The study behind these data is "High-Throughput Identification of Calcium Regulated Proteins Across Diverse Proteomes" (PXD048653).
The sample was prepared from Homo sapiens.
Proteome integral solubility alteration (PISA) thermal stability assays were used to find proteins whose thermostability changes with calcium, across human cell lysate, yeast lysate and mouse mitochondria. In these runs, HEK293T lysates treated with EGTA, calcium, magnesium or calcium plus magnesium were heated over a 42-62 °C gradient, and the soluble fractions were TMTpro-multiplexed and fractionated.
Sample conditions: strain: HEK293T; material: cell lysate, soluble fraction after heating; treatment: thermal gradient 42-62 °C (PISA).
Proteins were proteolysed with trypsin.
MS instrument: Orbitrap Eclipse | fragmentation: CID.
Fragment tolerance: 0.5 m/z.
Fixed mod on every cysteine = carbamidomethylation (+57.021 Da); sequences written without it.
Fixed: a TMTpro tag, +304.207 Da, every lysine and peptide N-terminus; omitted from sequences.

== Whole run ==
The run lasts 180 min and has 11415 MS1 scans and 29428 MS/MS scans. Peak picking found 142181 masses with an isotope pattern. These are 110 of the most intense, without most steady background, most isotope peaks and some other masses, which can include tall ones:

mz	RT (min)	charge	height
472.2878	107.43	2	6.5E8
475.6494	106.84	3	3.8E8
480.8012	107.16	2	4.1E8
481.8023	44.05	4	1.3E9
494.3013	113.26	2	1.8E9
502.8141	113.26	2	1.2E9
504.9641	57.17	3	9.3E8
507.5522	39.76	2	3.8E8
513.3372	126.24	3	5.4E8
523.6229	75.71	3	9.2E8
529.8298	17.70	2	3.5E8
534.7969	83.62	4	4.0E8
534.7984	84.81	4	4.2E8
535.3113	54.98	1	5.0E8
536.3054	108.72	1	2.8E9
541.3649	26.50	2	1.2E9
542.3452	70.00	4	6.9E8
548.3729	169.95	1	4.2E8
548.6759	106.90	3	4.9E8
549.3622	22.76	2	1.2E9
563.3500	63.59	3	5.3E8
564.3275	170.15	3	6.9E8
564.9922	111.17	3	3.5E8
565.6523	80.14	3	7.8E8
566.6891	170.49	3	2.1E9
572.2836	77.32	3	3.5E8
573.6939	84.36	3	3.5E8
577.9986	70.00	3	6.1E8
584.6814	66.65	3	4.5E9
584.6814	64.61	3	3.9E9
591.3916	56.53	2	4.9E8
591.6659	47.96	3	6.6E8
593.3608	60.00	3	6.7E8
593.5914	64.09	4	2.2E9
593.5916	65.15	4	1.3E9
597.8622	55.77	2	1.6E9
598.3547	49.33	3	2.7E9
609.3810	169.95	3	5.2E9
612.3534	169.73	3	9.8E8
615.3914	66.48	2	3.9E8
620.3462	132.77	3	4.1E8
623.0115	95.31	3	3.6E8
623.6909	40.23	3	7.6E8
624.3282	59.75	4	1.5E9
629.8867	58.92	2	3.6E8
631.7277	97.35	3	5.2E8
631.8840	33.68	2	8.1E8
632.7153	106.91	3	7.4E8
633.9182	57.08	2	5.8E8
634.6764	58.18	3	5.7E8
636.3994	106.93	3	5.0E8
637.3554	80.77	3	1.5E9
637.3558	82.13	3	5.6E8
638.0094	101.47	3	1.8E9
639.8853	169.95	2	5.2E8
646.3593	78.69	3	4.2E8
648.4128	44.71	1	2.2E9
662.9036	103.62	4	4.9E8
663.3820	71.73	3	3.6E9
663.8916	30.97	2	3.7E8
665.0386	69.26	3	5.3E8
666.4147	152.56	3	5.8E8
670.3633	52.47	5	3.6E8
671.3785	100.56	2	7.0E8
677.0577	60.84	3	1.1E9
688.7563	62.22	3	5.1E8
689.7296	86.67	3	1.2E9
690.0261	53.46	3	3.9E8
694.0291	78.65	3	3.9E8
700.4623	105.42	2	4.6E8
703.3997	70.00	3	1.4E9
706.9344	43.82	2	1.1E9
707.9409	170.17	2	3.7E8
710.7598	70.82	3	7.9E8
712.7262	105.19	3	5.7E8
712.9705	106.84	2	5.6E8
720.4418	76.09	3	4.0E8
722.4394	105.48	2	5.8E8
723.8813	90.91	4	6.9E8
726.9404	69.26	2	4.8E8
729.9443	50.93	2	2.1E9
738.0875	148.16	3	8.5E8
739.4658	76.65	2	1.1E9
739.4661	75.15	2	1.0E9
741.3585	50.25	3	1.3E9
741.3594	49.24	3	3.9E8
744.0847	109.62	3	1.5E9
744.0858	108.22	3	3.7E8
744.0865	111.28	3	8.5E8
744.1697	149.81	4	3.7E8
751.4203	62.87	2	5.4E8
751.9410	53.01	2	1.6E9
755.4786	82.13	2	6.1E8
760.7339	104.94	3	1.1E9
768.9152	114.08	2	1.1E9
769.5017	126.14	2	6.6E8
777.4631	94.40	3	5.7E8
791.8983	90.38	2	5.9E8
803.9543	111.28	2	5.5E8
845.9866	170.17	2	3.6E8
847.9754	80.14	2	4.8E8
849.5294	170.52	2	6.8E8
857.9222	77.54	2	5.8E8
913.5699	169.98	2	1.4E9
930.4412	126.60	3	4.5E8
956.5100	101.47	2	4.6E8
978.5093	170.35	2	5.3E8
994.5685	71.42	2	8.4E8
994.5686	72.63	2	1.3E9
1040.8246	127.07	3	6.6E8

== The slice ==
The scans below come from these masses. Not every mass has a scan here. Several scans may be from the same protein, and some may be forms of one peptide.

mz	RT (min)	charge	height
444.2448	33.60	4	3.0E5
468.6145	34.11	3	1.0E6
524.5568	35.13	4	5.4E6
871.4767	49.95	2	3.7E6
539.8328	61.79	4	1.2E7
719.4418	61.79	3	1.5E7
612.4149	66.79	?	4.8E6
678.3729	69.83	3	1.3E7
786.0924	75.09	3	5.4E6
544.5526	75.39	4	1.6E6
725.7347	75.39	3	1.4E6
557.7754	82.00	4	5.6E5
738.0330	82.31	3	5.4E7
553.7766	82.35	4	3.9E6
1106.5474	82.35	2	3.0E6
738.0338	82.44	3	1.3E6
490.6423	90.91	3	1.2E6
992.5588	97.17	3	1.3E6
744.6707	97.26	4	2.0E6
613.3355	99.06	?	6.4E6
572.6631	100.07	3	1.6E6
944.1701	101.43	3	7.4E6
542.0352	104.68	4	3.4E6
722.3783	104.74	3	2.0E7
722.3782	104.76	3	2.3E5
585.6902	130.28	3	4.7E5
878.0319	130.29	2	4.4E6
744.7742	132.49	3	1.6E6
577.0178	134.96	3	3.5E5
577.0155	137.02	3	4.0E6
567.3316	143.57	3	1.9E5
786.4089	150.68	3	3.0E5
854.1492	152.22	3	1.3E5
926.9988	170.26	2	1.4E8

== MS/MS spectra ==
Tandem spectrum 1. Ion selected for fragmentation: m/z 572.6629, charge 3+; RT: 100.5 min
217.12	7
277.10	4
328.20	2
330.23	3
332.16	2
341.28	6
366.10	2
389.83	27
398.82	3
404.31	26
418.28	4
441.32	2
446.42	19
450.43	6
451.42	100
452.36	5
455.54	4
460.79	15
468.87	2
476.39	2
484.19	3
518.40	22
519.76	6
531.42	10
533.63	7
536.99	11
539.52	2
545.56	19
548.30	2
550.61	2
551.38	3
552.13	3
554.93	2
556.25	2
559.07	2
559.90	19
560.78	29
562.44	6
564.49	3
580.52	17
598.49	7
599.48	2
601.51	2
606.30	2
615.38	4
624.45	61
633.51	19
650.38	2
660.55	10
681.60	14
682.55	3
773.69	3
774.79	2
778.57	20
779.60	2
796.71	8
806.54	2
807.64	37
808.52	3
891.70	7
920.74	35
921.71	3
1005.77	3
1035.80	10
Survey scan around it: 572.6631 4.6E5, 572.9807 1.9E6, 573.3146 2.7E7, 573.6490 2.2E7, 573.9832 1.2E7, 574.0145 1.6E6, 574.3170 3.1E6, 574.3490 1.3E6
Best match: LLEM(ox)LDTEK (near certain)
From: Coiled-coil domain-containing protein 91 (CCDC91, Q7Z6B0)
Peak annotations: 451.42 y1; 624.45 b8-H2O++; 807.64 b4; 920.74 b5; 389.83 y4-H2O++; 404.31 b4++; 518.40 b6++; 778.57 y4-H2O; 559.90 b7-H2O++; 633.51 b8++; 446.42 y5-H2O++; 580.52 y2; 460.79 b5++; 681.60 y3; 1035.80 b6; 531.42 b2; 660.55 b3; 796.71 y4; 891.70 y5-H2O; 562.44 y2-H2O; 452.36 y1 M+1; 455.54 y5++; 808.52 b4 M+1; 398.82 y4++; 921.71 b5 M+1; 682.55 y3 M+1

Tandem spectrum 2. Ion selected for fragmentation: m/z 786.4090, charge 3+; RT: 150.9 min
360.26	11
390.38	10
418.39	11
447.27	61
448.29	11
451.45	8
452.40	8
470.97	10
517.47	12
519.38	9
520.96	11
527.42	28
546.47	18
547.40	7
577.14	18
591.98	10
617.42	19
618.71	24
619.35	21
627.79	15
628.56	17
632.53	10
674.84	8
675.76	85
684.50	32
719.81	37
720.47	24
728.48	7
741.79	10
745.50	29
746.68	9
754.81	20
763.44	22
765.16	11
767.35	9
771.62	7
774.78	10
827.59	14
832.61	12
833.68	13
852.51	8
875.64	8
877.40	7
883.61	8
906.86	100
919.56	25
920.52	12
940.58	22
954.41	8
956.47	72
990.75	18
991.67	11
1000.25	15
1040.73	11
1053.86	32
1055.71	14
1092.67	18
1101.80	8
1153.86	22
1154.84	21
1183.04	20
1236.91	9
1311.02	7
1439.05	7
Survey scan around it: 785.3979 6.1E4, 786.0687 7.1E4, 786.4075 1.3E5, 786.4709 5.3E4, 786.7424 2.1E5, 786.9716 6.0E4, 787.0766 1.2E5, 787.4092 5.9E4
Best match: LGN(deam)DFMGITLASSQAVSNAR (very likely)
From: Glyoxalase domain-containing protein 4 (GLOD4, Q9HC38)
Peak annotations: 906.86 b15++; 675.76 b10-H2O++; 956.47 b16++; 447.27 y4; 719.81 b11++; 684.50 b10++; 745.50 y7; 919.56 y9; 763.44 b12++; 1153.86 b8; 617.42 y6; 990.75 y10 or b17-H2O++; 546.47 y5; 832.61 y8; 920.52 y9 M+1; 448.29 y4 M+1; 360.26 y3; 1040.73 b7; 418.39 b1; 390.38 a1; 746.68 y7 M+1; 852.51 b5; 875.64 y17-H2O++; 728.48 y7-NH3; 1439.05 b11; 547.40 y5 M+1

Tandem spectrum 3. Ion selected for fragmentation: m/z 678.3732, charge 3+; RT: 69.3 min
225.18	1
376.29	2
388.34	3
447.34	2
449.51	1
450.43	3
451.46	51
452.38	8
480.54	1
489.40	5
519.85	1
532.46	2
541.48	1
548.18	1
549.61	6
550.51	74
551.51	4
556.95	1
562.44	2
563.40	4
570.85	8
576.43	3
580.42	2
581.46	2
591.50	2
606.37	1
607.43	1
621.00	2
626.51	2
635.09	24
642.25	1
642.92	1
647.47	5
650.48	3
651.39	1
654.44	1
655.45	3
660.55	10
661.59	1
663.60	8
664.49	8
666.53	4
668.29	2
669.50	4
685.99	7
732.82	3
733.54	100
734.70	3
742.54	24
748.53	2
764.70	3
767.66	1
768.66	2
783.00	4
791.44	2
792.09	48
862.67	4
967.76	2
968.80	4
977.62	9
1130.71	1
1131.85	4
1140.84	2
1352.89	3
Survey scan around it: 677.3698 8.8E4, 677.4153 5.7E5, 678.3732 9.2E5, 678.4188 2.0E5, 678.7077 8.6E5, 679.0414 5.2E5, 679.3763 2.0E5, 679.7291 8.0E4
Best match: AAEATNDYETLVK (near certain)
From: DNA excision repair protein ERCC-6-like (ERCC6L, Q2NKX8)
Peak annotations: 733.54 b11-H2O++; 550.51 y2; 451.46 y1; 792.09 b12++; 742.54 b11++; 977.62 b7; 570.85 b8++; 663.60 y3; 452.38 y1 M+1; 647.47 b4; 489.40 b7++; 783.00 b12-H2O++; 862.67 b6; 551.51 y2 M+1; 764.70 y4; 576.43 b3; 376.29 b1; 748.53 b5; 626.51 b9-H2O++

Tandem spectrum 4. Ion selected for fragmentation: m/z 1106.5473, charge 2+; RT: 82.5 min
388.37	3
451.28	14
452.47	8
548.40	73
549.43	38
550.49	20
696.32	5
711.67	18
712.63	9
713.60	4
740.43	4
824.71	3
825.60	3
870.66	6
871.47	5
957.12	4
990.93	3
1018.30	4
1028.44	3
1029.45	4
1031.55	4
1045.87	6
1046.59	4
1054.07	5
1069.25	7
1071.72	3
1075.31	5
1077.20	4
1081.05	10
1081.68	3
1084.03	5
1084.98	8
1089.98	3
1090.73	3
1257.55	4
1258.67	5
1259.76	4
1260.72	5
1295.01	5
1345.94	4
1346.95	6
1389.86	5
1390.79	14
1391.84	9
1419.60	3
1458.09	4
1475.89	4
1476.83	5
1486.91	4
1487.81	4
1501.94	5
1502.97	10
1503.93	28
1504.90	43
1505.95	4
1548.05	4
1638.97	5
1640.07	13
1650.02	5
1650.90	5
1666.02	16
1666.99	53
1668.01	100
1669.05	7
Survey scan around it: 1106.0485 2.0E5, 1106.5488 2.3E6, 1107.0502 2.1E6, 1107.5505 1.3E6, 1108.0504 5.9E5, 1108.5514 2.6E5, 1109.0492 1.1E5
Best match: FCQECNNMLYPK (near certain)
From: DNA-directed RNA polymerase II subunit RPB9 (POLR2I, P36954)
Peak annotations: 548.40 y2; 711.67 y3; 451.28 y1; 712.63 y3 M+1; 740.43 b3; 1257.55 b7; 1029.45 b5; 824.71 y4

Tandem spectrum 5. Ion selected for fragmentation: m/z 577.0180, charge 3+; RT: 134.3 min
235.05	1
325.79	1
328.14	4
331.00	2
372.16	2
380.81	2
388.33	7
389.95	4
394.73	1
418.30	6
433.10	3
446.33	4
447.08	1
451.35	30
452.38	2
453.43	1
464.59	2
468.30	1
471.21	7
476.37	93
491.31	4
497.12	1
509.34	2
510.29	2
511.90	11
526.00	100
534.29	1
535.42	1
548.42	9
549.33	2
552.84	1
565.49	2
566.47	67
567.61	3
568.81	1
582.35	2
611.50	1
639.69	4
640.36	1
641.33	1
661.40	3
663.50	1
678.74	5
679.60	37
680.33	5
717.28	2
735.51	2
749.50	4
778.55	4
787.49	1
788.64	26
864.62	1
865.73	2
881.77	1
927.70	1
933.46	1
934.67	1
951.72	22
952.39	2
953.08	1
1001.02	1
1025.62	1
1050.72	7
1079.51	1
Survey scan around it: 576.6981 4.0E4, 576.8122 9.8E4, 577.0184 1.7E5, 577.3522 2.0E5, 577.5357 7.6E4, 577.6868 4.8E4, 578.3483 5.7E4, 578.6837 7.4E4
Best match: LELQYVLDK (near certain)
From: Caprin-1 (CAPRIN1, Q14444)
Peak annotations: 526.00 b6++; 476.37 b5++; 566.47 y2; 679.60 y3; 451.35 y1; 788.64 b4; 951.72 b5; 548.42 y2-H2O; 1050.72 b6; 418.30 b1; 389.95 y4++; 778.55 y4; 567.61 y2 M+1; 452.38 y1 M+1; 380.81 y4-H2O++; 549.33 y2-H2O M+1

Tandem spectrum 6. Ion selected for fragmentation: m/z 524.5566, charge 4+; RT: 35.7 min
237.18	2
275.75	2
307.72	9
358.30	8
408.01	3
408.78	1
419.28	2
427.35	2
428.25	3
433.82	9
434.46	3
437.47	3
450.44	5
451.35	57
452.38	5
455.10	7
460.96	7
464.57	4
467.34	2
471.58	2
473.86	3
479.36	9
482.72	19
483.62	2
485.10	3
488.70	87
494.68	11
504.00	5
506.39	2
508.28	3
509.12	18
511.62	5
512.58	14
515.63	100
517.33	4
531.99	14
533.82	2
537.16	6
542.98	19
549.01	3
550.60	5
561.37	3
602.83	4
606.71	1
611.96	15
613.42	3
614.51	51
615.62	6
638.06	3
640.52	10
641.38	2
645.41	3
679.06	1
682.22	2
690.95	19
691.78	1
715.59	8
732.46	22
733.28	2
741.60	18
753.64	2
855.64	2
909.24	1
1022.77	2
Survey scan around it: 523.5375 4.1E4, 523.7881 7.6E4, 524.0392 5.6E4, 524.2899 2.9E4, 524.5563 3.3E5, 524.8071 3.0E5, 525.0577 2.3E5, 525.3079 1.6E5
Best match: EKPVCGTTYK (near certain)
From: Caprin-1 (CAPRIN1, Q14444)
Peak annotations: 451.35 y1; 614.51 y2; 732.46 b8-H2O++; 690.95 b7++; 482.72 b3++; 741.60 b8++; 611.96 b5++; 531.99 b4++; 640.52 b6++; 307.72 y2++; 433.82 b2++; 358.30 y3++; 715.59 y3; 452.38 y1 M+1; 517.33 y6++; 437.47 y5++

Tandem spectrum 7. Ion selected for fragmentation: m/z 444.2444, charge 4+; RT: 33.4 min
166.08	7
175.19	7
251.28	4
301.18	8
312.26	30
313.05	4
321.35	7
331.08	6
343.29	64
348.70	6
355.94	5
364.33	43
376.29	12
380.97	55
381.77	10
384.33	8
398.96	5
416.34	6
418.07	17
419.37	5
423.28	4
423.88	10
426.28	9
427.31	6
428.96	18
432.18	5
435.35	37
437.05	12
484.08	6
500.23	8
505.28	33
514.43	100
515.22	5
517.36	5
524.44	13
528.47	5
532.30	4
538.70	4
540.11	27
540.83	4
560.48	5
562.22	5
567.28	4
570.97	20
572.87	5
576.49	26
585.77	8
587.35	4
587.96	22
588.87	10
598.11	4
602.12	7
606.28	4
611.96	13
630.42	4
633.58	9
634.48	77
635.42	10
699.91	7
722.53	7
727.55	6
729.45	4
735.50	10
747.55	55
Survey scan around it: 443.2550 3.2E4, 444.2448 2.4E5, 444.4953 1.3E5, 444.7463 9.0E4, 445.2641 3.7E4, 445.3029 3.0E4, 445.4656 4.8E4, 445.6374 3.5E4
Best match: AEELHYPLGERR (near certain)
From: Reticulocalbin-2 (RCN2, Q14257)
Peak annotations: 514.43 y8++; 634.48 b3; 343.29 y8+++; 380.97 y9+++; 747.55 b4; 364.33 y6++; 505.28 b2; 570.97 y9++; 524.44 b6++; 376.29 b1; 722.53 b10++; 175.19 y1; 699.91 y11++; 727.55 y6; 517.36 y4; 572.87 b7++; 729.45 b4-H2O; 630.42 y5

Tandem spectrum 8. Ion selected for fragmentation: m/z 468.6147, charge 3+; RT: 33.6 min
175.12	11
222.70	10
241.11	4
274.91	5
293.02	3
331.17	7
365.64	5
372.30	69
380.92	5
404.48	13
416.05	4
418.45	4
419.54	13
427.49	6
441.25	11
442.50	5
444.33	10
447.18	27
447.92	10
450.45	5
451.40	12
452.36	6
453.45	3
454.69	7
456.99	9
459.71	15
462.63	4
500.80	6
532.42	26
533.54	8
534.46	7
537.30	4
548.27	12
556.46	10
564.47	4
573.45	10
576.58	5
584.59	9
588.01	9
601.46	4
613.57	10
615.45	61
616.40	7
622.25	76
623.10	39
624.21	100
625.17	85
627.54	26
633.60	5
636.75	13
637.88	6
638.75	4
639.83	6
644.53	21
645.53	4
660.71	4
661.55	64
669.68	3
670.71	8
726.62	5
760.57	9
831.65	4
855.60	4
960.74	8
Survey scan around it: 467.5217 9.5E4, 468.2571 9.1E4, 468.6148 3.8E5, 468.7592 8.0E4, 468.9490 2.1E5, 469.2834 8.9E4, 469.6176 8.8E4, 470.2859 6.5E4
Best match: VQEVAELRR (near certain)
From: CAP-Gly domain-containing linker protein 1 (CLIP1, P30622)
Peak annotations: 372.30 y6++; 661.55 b3; 615.45 b8++; 532.42 b2; 644.53 y5; 404.48 b1; 175.12 y1; 444.33 y3; 222.70 y3++; 556.46 y4-NH3; 573.45 y4; 760.57 b4; 960.74 b6; 533.54 b2 M+1; 331.17 y2; 500.80 y8++; 633.60 a3; 380.92 b4++; 831.65 b5; 645.53 y5 M+1

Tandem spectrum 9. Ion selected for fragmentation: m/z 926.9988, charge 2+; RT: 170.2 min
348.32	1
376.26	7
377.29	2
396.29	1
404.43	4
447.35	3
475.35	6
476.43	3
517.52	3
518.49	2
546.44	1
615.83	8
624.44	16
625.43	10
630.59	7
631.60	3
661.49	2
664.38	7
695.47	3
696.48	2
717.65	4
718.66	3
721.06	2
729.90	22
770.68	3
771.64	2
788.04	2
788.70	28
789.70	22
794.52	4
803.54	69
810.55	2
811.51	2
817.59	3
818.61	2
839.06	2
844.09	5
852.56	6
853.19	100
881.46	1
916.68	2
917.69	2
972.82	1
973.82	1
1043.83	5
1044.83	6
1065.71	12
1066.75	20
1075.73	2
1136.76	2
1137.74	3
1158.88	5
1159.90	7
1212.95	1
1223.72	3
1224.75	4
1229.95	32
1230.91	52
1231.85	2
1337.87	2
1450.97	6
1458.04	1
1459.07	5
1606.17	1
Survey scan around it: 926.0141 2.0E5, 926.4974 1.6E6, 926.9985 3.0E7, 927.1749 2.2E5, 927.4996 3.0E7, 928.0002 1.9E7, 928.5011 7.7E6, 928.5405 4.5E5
Best match: TSQPM(ox)APGVFLTQR (likely)
From: Lysine-specific demethylase PHF2 (PHF2, O75151), if the peptide is right
Peak annotations: 803.54 y7-NH3; 664.38 y5; 475.35 b2-H2O; 404.43 y3; 476.43 b2-H2O M+1

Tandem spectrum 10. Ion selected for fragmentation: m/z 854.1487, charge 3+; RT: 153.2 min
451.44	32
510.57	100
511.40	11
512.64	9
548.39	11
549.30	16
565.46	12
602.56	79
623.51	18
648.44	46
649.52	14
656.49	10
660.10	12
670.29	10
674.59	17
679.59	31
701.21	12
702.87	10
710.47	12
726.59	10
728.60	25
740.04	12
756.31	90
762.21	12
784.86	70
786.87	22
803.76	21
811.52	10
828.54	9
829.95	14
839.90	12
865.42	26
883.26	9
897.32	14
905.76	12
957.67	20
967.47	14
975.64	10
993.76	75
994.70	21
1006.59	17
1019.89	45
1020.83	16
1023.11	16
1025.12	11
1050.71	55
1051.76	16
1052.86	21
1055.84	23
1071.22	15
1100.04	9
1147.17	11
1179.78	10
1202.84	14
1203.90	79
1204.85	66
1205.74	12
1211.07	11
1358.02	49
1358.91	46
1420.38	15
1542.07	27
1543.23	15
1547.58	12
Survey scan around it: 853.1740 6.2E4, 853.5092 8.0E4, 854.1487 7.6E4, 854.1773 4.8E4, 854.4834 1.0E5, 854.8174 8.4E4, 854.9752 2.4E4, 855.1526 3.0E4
Best match: EDVPTFGPPLPSPPVFQK (near certain)
From: Rap1 GTPase-activating protein 2 (RAP1GAP2, Q684P5)
Peak annotations: 510.57 y6++; 756.31 y11++; 1203.90 y8; 602.56 y8++; 993.76 b6; 784.86 y12++; 1204.85 y8 M+1; 1050.71 b7; 1358.02 b10; 1358.91 b10 M+1; 648.44 b3; 1019.89 y6; 451.44 y1; 679.59 b10++; 1542.07 b12; 994.70 b6 M+1; 549.30 b2; 1051.76 b7 M+1; 1020.83 y6 M+1; 1543.23 b12 M+1; 649.52 b3 M+1; 905.76 y5-NH3; 975.64 b6-H2O; 726.59 y3; 828.54 b5-H2O

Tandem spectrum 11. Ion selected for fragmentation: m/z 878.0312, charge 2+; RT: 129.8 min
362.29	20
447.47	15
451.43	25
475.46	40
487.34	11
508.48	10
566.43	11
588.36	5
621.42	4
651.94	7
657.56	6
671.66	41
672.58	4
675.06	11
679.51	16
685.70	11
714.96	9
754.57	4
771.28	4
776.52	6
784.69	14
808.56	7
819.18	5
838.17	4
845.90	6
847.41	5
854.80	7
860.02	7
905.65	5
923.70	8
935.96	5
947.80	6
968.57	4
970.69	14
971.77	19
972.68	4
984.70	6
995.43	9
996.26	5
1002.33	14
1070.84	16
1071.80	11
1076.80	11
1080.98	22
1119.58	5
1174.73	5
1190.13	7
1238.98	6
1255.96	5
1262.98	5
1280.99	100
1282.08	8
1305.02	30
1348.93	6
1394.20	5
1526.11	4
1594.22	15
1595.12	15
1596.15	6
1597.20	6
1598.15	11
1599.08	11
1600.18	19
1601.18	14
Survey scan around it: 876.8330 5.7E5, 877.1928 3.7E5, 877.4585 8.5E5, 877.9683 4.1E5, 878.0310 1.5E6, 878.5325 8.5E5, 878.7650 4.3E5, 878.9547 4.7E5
Best match: GIPIVYELDK (near certain)
From: Phosphoglycerate mutase 1 (PGAM1, P18669) (or a close relative)
Peak annotations: 1280.99 y8; 475.46 b2; 1305.02 b9; 451.43 y1; 362.29 b1; 971.77 y5; 1070.84 y6; 679.51 y3; 447.47 a2; 784.69 b5; 685.70 b4; 1076.80 b7; 1071.80 y6 M+1; 566.43 y2; 1282.08 y8 M+1; 808.56 y4; 947.80 b6; 657.56 a4; 1262.98 y8-H2O; 972.68 y5 M+1

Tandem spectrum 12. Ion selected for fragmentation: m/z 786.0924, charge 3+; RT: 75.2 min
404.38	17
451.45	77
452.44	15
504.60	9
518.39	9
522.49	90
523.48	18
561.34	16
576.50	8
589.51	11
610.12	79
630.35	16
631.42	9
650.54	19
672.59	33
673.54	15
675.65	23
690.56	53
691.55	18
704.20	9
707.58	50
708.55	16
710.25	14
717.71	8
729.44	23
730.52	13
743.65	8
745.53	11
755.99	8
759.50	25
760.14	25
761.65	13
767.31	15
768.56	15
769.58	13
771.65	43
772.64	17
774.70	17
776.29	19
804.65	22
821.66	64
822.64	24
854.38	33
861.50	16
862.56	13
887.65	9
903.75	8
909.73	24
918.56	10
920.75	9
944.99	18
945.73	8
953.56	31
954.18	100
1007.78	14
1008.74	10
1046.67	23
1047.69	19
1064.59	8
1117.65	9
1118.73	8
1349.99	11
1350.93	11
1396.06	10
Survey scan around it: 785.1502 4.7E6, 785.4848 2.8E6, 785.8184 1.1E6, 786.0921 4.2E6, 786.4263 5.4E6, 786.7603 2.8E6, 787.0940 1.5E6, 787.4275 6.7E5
Best match: VNATVPSNMMSVNGQAK (near certain)
From: Golgi resident protein GCP60 (ACBD3, Q9H3P7)
Peak annotations: 522.49 y2; 610.12 b9++; 451.45 y1; 821.66 y5; 690.56 b4; 707.58 y4; 771.65 b5-H2O; 672.59 b4-H2O; 854.38 b14++; 953.56 b16++; 759.50 b12-H2O++; 822.64 y5 M+1; 675.65 b10++; 650.54 y3; 523.48 y2 M+1; 691.55 b4 M+1; 404.38 b1; 772.64 b5-H2O M+1; 708.55 y4 M+1; 768.56 b12++; 452.44 y1 M+1; 1007.78 y7; 761.65 a5; 589.51 b3; 1008.74 y7 M+1; 518.39 b2; 920.75 y6; 945.73 a7

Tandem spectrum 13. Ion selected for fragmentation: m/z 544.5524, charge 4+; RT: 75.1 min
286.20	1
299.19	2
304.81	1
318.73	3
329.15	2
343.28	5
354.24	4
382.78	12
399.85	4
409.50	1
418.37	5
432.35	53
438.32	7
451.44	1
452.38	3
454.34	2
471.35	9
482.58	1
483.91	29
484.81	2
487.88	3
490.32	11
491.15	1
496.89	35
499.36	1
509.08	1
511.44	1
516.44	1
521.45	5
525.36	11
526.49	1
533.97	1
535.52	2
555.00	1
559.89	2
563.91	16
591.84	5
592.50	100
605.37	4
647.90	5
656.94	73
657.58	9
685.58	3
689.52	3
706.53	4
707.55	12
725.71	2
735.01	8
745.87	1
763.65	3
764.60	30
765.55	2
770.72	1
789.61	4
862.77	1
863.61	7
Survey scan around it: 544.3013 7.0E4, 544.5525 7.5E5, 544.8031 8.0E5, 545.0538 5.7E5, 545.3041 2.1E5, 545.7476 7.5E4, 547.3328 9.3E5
Best match: FSPAGVEGCPALPHK (near certain)
From: Alpha-aminoadipic semialdehyde synthase, mitochondrial (AASS, Q9UDR5)
Peak annotations: 592.50 y8++; 656.94 y9++; 432.35 b6++ or y9-H2O+++; 496.89 b7++; 764.60 b5; 483.91 y6++; 563.91 y7++; 382.78 b5++; 707.55 b4; 525.36 b8++; 471.35 y10+++; 735.01 y11++; 863.61 b6; 521.45 b2-H2O; 343.28 y3++; 399.85 y4++; 605.37 b9++; 706.53 y10++; 452.38 b1; 685.58 y3; 487.88 b7-H2O++; 765.55 b5 M+1

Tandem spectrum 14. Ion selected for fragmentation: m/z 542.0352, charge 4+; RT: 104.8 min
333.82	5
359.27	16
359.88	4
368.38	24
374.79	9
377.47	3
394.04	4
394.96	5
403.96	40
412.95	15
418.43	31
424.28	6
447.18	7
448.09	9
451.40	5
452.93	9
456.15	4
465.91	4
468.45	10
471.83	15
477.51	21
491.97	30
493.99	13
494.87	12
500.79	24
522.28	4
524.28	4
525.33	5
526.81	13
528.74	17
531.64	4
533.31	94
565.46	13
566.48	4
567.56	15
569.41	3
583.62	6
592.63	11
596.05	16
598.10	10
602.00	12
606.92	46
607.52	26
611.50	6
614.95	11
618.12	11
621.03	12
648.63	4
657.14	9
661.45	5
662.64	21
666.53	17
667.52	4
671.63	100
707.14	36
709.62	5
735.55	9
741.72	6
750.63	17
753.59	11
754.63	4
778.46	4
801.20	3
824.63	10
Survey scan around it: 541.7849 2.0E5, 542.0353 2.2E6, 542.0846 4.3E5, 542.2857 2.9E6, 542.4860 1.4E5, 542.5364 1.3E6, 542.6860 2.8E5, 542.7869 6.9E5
Best match: LFTSAEETFSHCK (near certain)
From: Protein arginine N-methyltransferase 3 (PRMT3, O60678)
Peak annotations: 671.63 y8++; 606.92 y7++; 707.14 y9++; 418.43 b1; 491.97 y5++; 477.51 b6++; 750.63 y10++; 666.53 b3; 565.46 b2; 592.63 b8++; 753.59 b4; 824.63 b5; 735.55 b4-H2O; 611.50 y2; 451.40 y1; 709.62 b10++; 566.48 b2 M+1; 667.52 b3 M+1; 754.63 b4 M+1; 801.20 y11++

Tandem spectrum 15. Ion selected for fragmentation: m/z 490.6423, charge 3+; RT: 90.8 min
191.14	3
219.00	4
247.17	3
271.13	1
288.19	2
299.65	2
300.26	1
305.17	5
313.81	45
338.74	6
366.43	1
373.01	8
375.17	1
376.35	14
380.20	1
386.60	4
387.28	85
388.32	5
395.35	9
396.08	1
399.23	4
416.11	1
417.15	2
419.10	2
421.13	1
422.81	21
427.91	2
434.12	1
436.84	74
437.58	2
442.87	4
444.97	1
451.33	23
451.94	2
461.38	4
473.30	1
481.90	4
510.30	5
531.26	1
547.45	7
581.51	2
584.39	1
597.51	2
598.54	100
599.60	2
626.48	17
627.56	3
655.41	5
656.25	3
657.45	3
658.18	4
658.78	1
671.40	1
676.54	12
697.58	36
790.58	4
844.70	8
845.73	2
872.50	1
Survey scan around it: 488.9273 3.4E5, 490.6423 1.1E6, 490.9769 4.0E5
Best match: ALHFVFK (near certain)
From: Glyoxalase domain-containing protein 4 (GLOD4, Q9HC38)
Peak annotations: 598.54 y2 or a3; 387.28 b4++; 436.84 b5++; 313.81 b3++; 697.58 y3; 451.33 y1; 422.81 y4++; 626.48 b3; 376.35 b1; 844.70 y4; 510.30 b6++; 461.38 a2; 627.56 b3 M+1; 427.91 b5-H2O++; 845.73 y4 M+1

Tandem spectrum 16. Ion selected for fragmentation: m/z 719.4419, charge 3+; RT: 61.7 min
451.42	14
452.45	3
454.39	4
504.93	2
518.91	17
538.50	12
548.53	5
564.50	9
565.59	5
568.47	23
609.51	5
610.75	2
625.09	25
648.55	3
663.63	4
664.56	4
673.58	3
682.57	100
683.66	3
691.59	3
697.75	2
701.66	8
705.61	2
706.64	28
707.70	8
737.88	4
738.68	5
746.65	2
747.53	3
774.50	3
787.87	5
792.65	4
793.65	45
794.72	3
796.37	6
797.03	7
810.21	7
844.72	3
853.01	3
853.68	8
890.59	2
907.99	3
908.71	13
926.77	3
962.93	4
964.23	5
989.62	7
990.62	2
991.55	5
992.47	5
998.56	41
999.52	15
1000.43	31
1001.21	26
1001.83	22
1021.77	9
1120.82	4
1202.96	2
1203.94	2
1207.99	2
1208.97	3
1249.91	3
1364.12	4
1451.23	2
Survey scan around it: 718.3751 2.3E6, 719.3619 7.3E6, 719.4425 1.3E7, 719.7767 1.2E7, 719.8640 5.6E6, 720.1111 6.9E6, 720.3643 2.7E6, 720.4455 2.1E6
Best match: GKIEVLDSPASK (near certain)
From: NOP protein chaperone 1 (NOPCHAP1, Q8N5I9)
Peak annotations: 793.65 y5; 706.64 y4; 625.09 b6++; 568.47 b5++; 518.91 b4++; 451.42 y1; 908.71 y6; 538.50 y2; 1021.77 y7; 853.68 b11++; 707.70 y4 M+1; 810.21 b10++; 609.51 y3; 1364.12 b7; 1120.82 y8; 452.45 y1 M+1; 1249.91 y9

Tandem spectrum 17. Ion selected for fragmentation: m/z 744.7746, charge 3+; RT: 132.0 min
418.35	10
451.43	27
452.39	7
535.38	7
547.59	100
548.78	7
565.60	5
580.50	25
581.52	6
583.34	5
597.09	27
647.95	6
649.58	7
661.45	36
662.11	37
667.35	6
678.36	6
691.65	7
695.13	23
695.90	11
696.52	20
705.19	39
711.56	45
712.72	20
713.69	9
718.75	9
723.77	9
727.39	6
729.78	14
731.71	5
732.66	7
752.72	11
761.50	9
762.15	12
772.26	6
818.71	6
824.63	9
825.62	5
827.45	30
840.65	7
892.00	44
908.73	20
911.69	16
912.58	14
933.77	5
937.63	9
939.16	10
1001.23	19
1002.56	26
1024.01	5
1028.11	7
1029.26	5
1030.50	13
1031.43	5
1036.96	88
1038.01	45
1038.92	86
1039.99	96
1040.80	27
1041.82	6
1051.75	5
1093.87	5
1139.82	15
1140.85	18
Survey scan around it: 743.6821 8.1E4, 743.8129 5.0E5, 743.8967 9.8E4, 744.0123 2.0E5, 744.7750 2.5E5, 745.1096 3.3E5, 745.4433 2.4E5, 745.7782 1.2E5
Best match: IKQDVESLMEK (near certain)
From: Coiled-coil domain-containing protein 91 (CCDC91, Q7Z6B0)
Peak annotations: 547.59 b4++; 711.56 y3; 892.00 b10++; 705.19 b7++; 661.45 b6++; 827.45 b9++; 451.43 y1; 597.09 b5++; 580.50 y2; 712.72 y3 M+1; 911.69 y5; 1139.82 y7; 752.72 b8-H2O++; 418.35 b1; 761.50 b8++; 824.63 y4; 452.39 y1 M+1; 581.52 y2 M+1; 1093.87 b4; 825.62 y4 M+1

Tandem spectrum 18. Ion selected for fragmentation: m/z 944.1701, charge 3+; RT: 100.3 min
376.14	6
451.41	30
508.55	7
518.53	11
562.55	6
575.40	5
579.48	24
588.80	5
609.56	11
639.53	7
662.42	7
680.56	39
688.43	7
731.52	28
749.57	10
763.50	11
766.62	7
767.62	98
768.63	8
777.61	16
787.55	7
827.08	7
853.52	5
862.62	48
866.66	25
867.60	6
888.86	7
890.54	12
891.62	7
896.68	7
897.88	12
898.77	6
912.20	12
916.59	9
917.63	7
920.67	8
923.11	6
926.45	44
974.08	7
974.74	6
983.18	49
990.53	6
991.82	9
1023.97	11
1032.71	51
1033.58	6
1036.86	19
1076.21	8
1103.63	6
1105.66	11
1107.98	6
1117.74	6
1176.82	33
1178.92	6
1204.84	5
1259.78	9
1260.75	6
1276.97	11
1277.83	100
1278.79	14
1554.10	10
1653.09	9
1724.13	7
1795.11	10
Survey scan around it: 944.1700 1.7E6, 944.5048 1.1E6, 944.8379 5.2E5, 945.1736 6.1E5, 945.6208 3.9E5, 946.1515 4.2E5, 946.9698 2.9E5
Best match: EETVVENATPDYAAGLVSTQK (near certain)
From: Negative elongation factor A (NELFA, Q9H3P2)
Peak annotations: 1277.83 b9; 767.62 y4; 1032.71 b17++; 983.18 b16++; 862.62 b5 or b13++; 926.45 b15++; 680.56 y3; 1176.82 b8; 451.41 y1; 866.66 y5; 579.48 y2; 1036.86 y7; 777.61 y12++; 1278.79 b9 M+1; 897.88 b14++; 763.50 b4; 1105.66 b7; 1554.10 y12; 1795.11 b14; 749.57 y4-H2O; 1259.78 b9-H2O; 991.82 b6; 920.67 y15++; 768.63 y4 M+1; 1076.21 b18++; 974.08 b16-H2O++; 1724.13 b13; 827.08 b12++; 562.55 y2-NH3; 1117.74 b19-H2O++; 867.60 y5 M+1; 1178.92 y9; 853.52 b13-H2O++

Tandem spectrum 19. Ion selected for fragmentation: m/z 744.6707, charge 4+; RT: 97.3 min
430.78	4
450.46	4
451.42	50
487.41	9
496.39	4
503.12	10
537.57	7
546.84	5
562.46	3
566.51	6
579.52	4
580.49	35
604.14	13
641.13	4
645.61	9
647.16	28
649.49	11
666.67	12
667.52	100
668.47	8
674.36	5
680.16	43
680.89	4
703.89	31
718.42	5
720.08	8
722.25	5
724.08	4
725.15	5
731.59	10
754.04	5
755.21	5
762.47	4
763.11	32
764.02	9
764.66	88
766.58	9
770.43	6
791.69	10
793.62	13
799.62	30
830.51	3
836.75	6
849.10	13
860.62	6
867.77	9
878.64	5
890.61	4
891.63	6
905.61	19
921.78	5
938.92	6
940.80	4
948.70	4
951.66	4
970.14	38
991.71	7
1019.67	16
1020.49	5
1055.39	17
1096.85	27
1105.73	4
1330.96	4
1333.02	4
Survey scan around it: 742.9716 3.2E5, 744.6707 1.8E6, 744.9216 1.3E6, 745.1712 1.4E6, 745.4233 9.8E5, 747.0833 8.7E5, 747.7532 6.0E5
Best match: VEEESITKGDLEVATVSEK (near certain)
From: a variant or close relative of CAP-Gly domain-containing linker protein 1 (CLIP1, P30622)
Peak annotations: 667.52 y3; 451.42 y1; 970.14 b12++; 580.49 y2; 763.11 b8++; 1096.85 b15-H2O++; 905.61 b11++; 1055.39 b14++; 1019.67 b13++ or y7-H2O; 849.10 b10++; 649.49 y3-H2O; 791.69 b9++; 867.77 y5; 766.58 y4; 668.47 y3 M+1; 991.71 b6; 860.62 b5-H2O; 878.64 b5; 1105.73 b15++; 562.46 y2-H2O

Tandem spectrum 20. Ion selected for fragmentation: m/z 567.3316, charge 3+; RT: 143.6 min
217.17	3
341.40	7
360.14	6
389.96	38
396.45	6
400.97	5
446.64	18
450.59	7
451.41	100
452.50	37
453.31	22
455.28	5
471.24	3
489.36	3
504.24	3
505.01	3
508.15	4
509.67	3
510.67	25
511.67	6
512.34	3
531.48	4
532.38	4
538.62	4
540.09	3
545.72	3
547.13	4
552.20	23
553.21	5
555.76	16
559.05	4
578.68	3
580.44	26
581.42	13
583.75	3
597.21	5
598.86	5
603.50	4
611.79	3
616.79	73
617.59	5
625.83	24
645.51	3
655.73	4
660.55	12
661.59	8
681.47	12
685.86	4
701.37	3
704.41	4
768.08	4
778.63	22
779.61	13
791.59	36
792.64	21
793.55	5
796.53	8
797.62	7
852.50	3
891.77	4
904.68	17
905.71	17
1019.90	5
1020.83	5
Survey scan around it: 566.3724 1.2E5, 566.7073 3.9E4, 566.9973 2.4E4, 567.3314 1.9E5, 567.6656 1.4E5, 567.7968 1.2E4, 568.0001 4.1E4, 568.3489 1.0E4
Against scan 1, the neutral mass is about 15.99 Da lighter. The peaks in common include that scan's b2, b3, y1, y2, y3 and y4. Shifted by that mass, divided by the ion's charge: that scan's b4 to 791.59, b4++ to 396.45, b5 to 904.68, b6++ to 510.67, b8++ to 625.83.
Best match: LLEMLDTEK (near certain)
From: Coiled-coil domain-containing protein 91 (CCDC91, Q7Z6B0)
Peak annotations: 451.41 y1; 616.79 b8-H2O++; 389.96 y4-H2O++; 452.50 y1 M+1; 791.59 b4; 580.44 y2; 510.67 b6++; 625.83 b8++; 792.64 b4 M+1; 904.68 b5; 581.42 y2 M+1; 660.55 b3; 681.47 y3; 796.53 y4; 396.45 b4++; 531.48 b2

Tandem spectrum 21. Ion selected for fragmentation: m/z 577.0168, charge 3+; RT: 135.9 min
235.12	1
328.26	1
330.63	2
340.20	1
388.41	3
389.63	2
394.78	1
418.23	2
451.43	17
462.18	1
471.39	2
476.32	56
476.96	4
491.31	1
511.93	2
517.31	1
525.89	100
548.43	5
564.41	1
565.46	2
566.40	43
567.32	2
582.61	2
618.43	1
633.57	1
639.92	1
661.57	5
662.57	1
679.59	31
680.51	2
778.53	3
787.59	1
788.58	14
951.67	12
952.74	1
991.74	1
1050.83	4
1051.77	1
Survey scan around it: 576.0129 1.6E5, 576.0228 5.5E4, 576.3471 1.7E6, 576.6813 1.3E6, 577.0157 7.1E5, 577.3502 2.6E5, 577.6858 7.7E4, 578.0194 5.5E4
Same precursor as scan 5, but 2 min later. The peaks in common include that scan's b5, b5++, b6, b6++, y1, y2, y3 and y4.
Best match: LELQYVLDK (near certain)
From: Caprin-1 (CAPRIN1, Q14444)
Peak annotations: 525.89 b6++; 476.32 b5++; 566.40 y2; 679.59 y3; 451.43 y1; 788.58 b4; 951.67 b5; 661.57 y3-H2O; 548.43 y2-H2O; 1050.83 b6; 778.53 y4; 567.32 y2 M+1; 680.51 y3 M+1; 952.74 b5 M+1; 1051.77 b6 M+1; 662.57 y3-H2O M+1

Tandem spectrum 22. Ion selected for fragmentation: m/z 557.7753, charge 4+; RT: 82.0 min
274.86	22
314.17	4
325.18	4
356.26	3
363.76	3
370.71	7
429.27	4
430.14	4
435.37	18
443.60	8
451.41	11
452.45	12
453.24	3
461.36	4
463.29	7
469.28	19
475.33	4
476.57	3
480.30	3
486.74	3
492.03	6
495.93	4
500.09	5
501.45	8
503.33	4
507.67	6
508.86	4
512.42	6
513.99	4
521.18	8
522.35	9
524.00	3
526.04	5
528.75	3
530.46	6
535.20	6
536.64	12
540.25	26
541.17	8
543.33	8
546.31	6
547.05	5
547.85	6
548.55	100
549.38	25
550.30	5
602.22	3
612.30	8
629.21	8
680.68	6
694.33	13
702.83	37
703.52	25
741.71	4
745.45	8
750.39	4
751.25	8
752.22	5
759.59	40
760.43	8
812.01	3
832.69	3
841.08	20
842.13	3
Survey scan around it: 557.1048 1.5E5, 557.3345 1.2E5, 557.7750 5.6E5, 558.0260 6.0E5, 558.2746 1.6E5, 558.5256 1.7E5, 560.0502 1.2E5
Best match: FCQECNNM(ox)LYPK (near certain)
From: DNA-directed RNA polymerase II subunit RPB9 (POLR2I, P36954)
Peak annotations: 548.55 y2; 759.59 b9++; 702.83 b8++; 549.38 y2 M+1; 274.86 y2++; 841.08 b10++; 435.37 b4++; 452.45 b1; 451.41 y1; 612.30 b2

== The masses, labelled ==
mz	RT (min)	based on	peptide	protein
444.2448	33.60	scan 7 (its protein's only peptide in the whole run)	AEELHYPLGERR	RCN2 (rests on one peptide)
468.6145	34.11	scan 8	VQEVAELRR	CLIP1
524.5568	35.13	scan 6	EKPVCGTTYK	CAPRIN1
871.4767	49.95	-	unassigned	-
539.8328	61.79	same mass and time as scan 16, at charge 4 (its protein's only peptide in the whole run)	GKIEVLDSPASK	NOPCHAP1 (rests on one peptide)
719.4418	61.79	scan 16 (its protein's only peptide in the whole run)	GKIEVLDSPASK	NOPCHAP1 (rests on one peptide)
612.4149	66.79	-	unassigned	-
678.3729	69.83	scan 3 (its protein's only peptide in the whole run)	AAEATNDYETLVK	ERCC6L (rests on one peptide)
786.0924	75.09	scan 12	VNATVPSNMMSVNGQAK	ACBD3
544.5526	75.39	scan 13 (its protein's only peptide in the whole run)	FSPAGVEGCPALPHK	AASS (rests on one peptide)
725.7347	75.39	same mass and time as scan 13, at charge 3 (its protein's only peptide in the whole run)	FSPAGVEGCPALPHK	AASS (rests on one peptide)
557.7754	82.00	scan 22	FCQECNNM(ox)LYPK	POLR2I
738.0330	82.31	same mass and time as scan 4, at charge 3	FCQECNNMLYPK	POLR2I
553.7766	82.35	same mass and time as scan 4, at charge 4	FCQECNNMLYPK	POLR2I
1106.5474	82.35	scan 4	FCQECNNMLYPK	POLR2I
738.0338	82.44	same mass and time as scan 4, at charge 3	FCQECNNMLYPK	POLR2I
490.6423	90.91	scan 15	ALHFVFK	GLOD4
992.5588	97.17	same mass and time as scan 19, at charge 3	VEEESITKGDLEVATVSEK	a variant or close relative of CLIP1
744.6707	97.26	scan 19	VEEESITKGDLEVATVSEK	a variant or close relative of CLIP1
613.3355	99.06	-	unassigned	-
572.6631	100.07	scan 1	LLEM(ox)LDTEK	CCDC91
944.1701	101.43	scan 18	EETVVENATPDYAAGLVSTQK	NELFA
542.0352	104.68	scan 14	LFTSAEETFSHCK	PRMT3
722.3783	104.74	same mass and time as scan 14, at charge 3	LFTSAEETFSHCK	PRMT3
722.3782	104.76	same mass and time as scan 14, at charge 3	LFTSAEETFSHCK	PRMT3
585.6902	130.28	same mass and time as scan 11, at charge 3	GIPIVYELDK	PGAM1 (or a close relative)
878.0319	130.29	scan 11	GIPIVYELDK	PGAM1 (or a close relative)
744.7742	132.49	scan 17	IKQDVESLMEK	CCDC91
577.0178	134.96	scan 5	LELQYVLDK	CAPRIN1
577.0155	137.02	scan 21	LELQYVLDK	CAPRIN1
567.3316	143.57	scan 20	LLEMLDTEK	CCDC91
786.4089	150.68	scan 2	LGN(deam)DFMGITLASSQAVSNAR	GLOD4
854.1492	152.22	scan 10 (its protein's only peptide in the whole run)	EDVPTFGPPLPSPPVFQK	RAP1GAP2 (rests on one peptide)
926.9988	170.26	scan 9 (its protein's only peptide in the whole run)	TSQPM(ox)APGVFLTQR (uncertain)	PHF2, if the peptide is right (rests on one peptide)

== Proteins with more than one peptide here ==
- Scans 1, 17 and 20: 2 peptides of Coiled-coil domain-containing protein 91 (CCDC91, Q7Z6B0). These scans cover residues 155-165 and 258-266 of its 441 residues.
- Scans 2 and 15: 2 peptides of Glyoxalase domain-containing protein 4 (GLOD4, Q9HC38). These scans cover residues 6-12 and 97-116 of its 313 residues.
- Scans 5, 6 and 21: 2 peptides of Caprin-1 (CAPRIN1, Q14444). These scans cover residues 150-158 and 222-231 of its 709 residues.
- Scans 8 and 19: 2 peptides of CAP-Gly domain-containing linker protein 1 (CLIP1, P30622) or of its close relatives.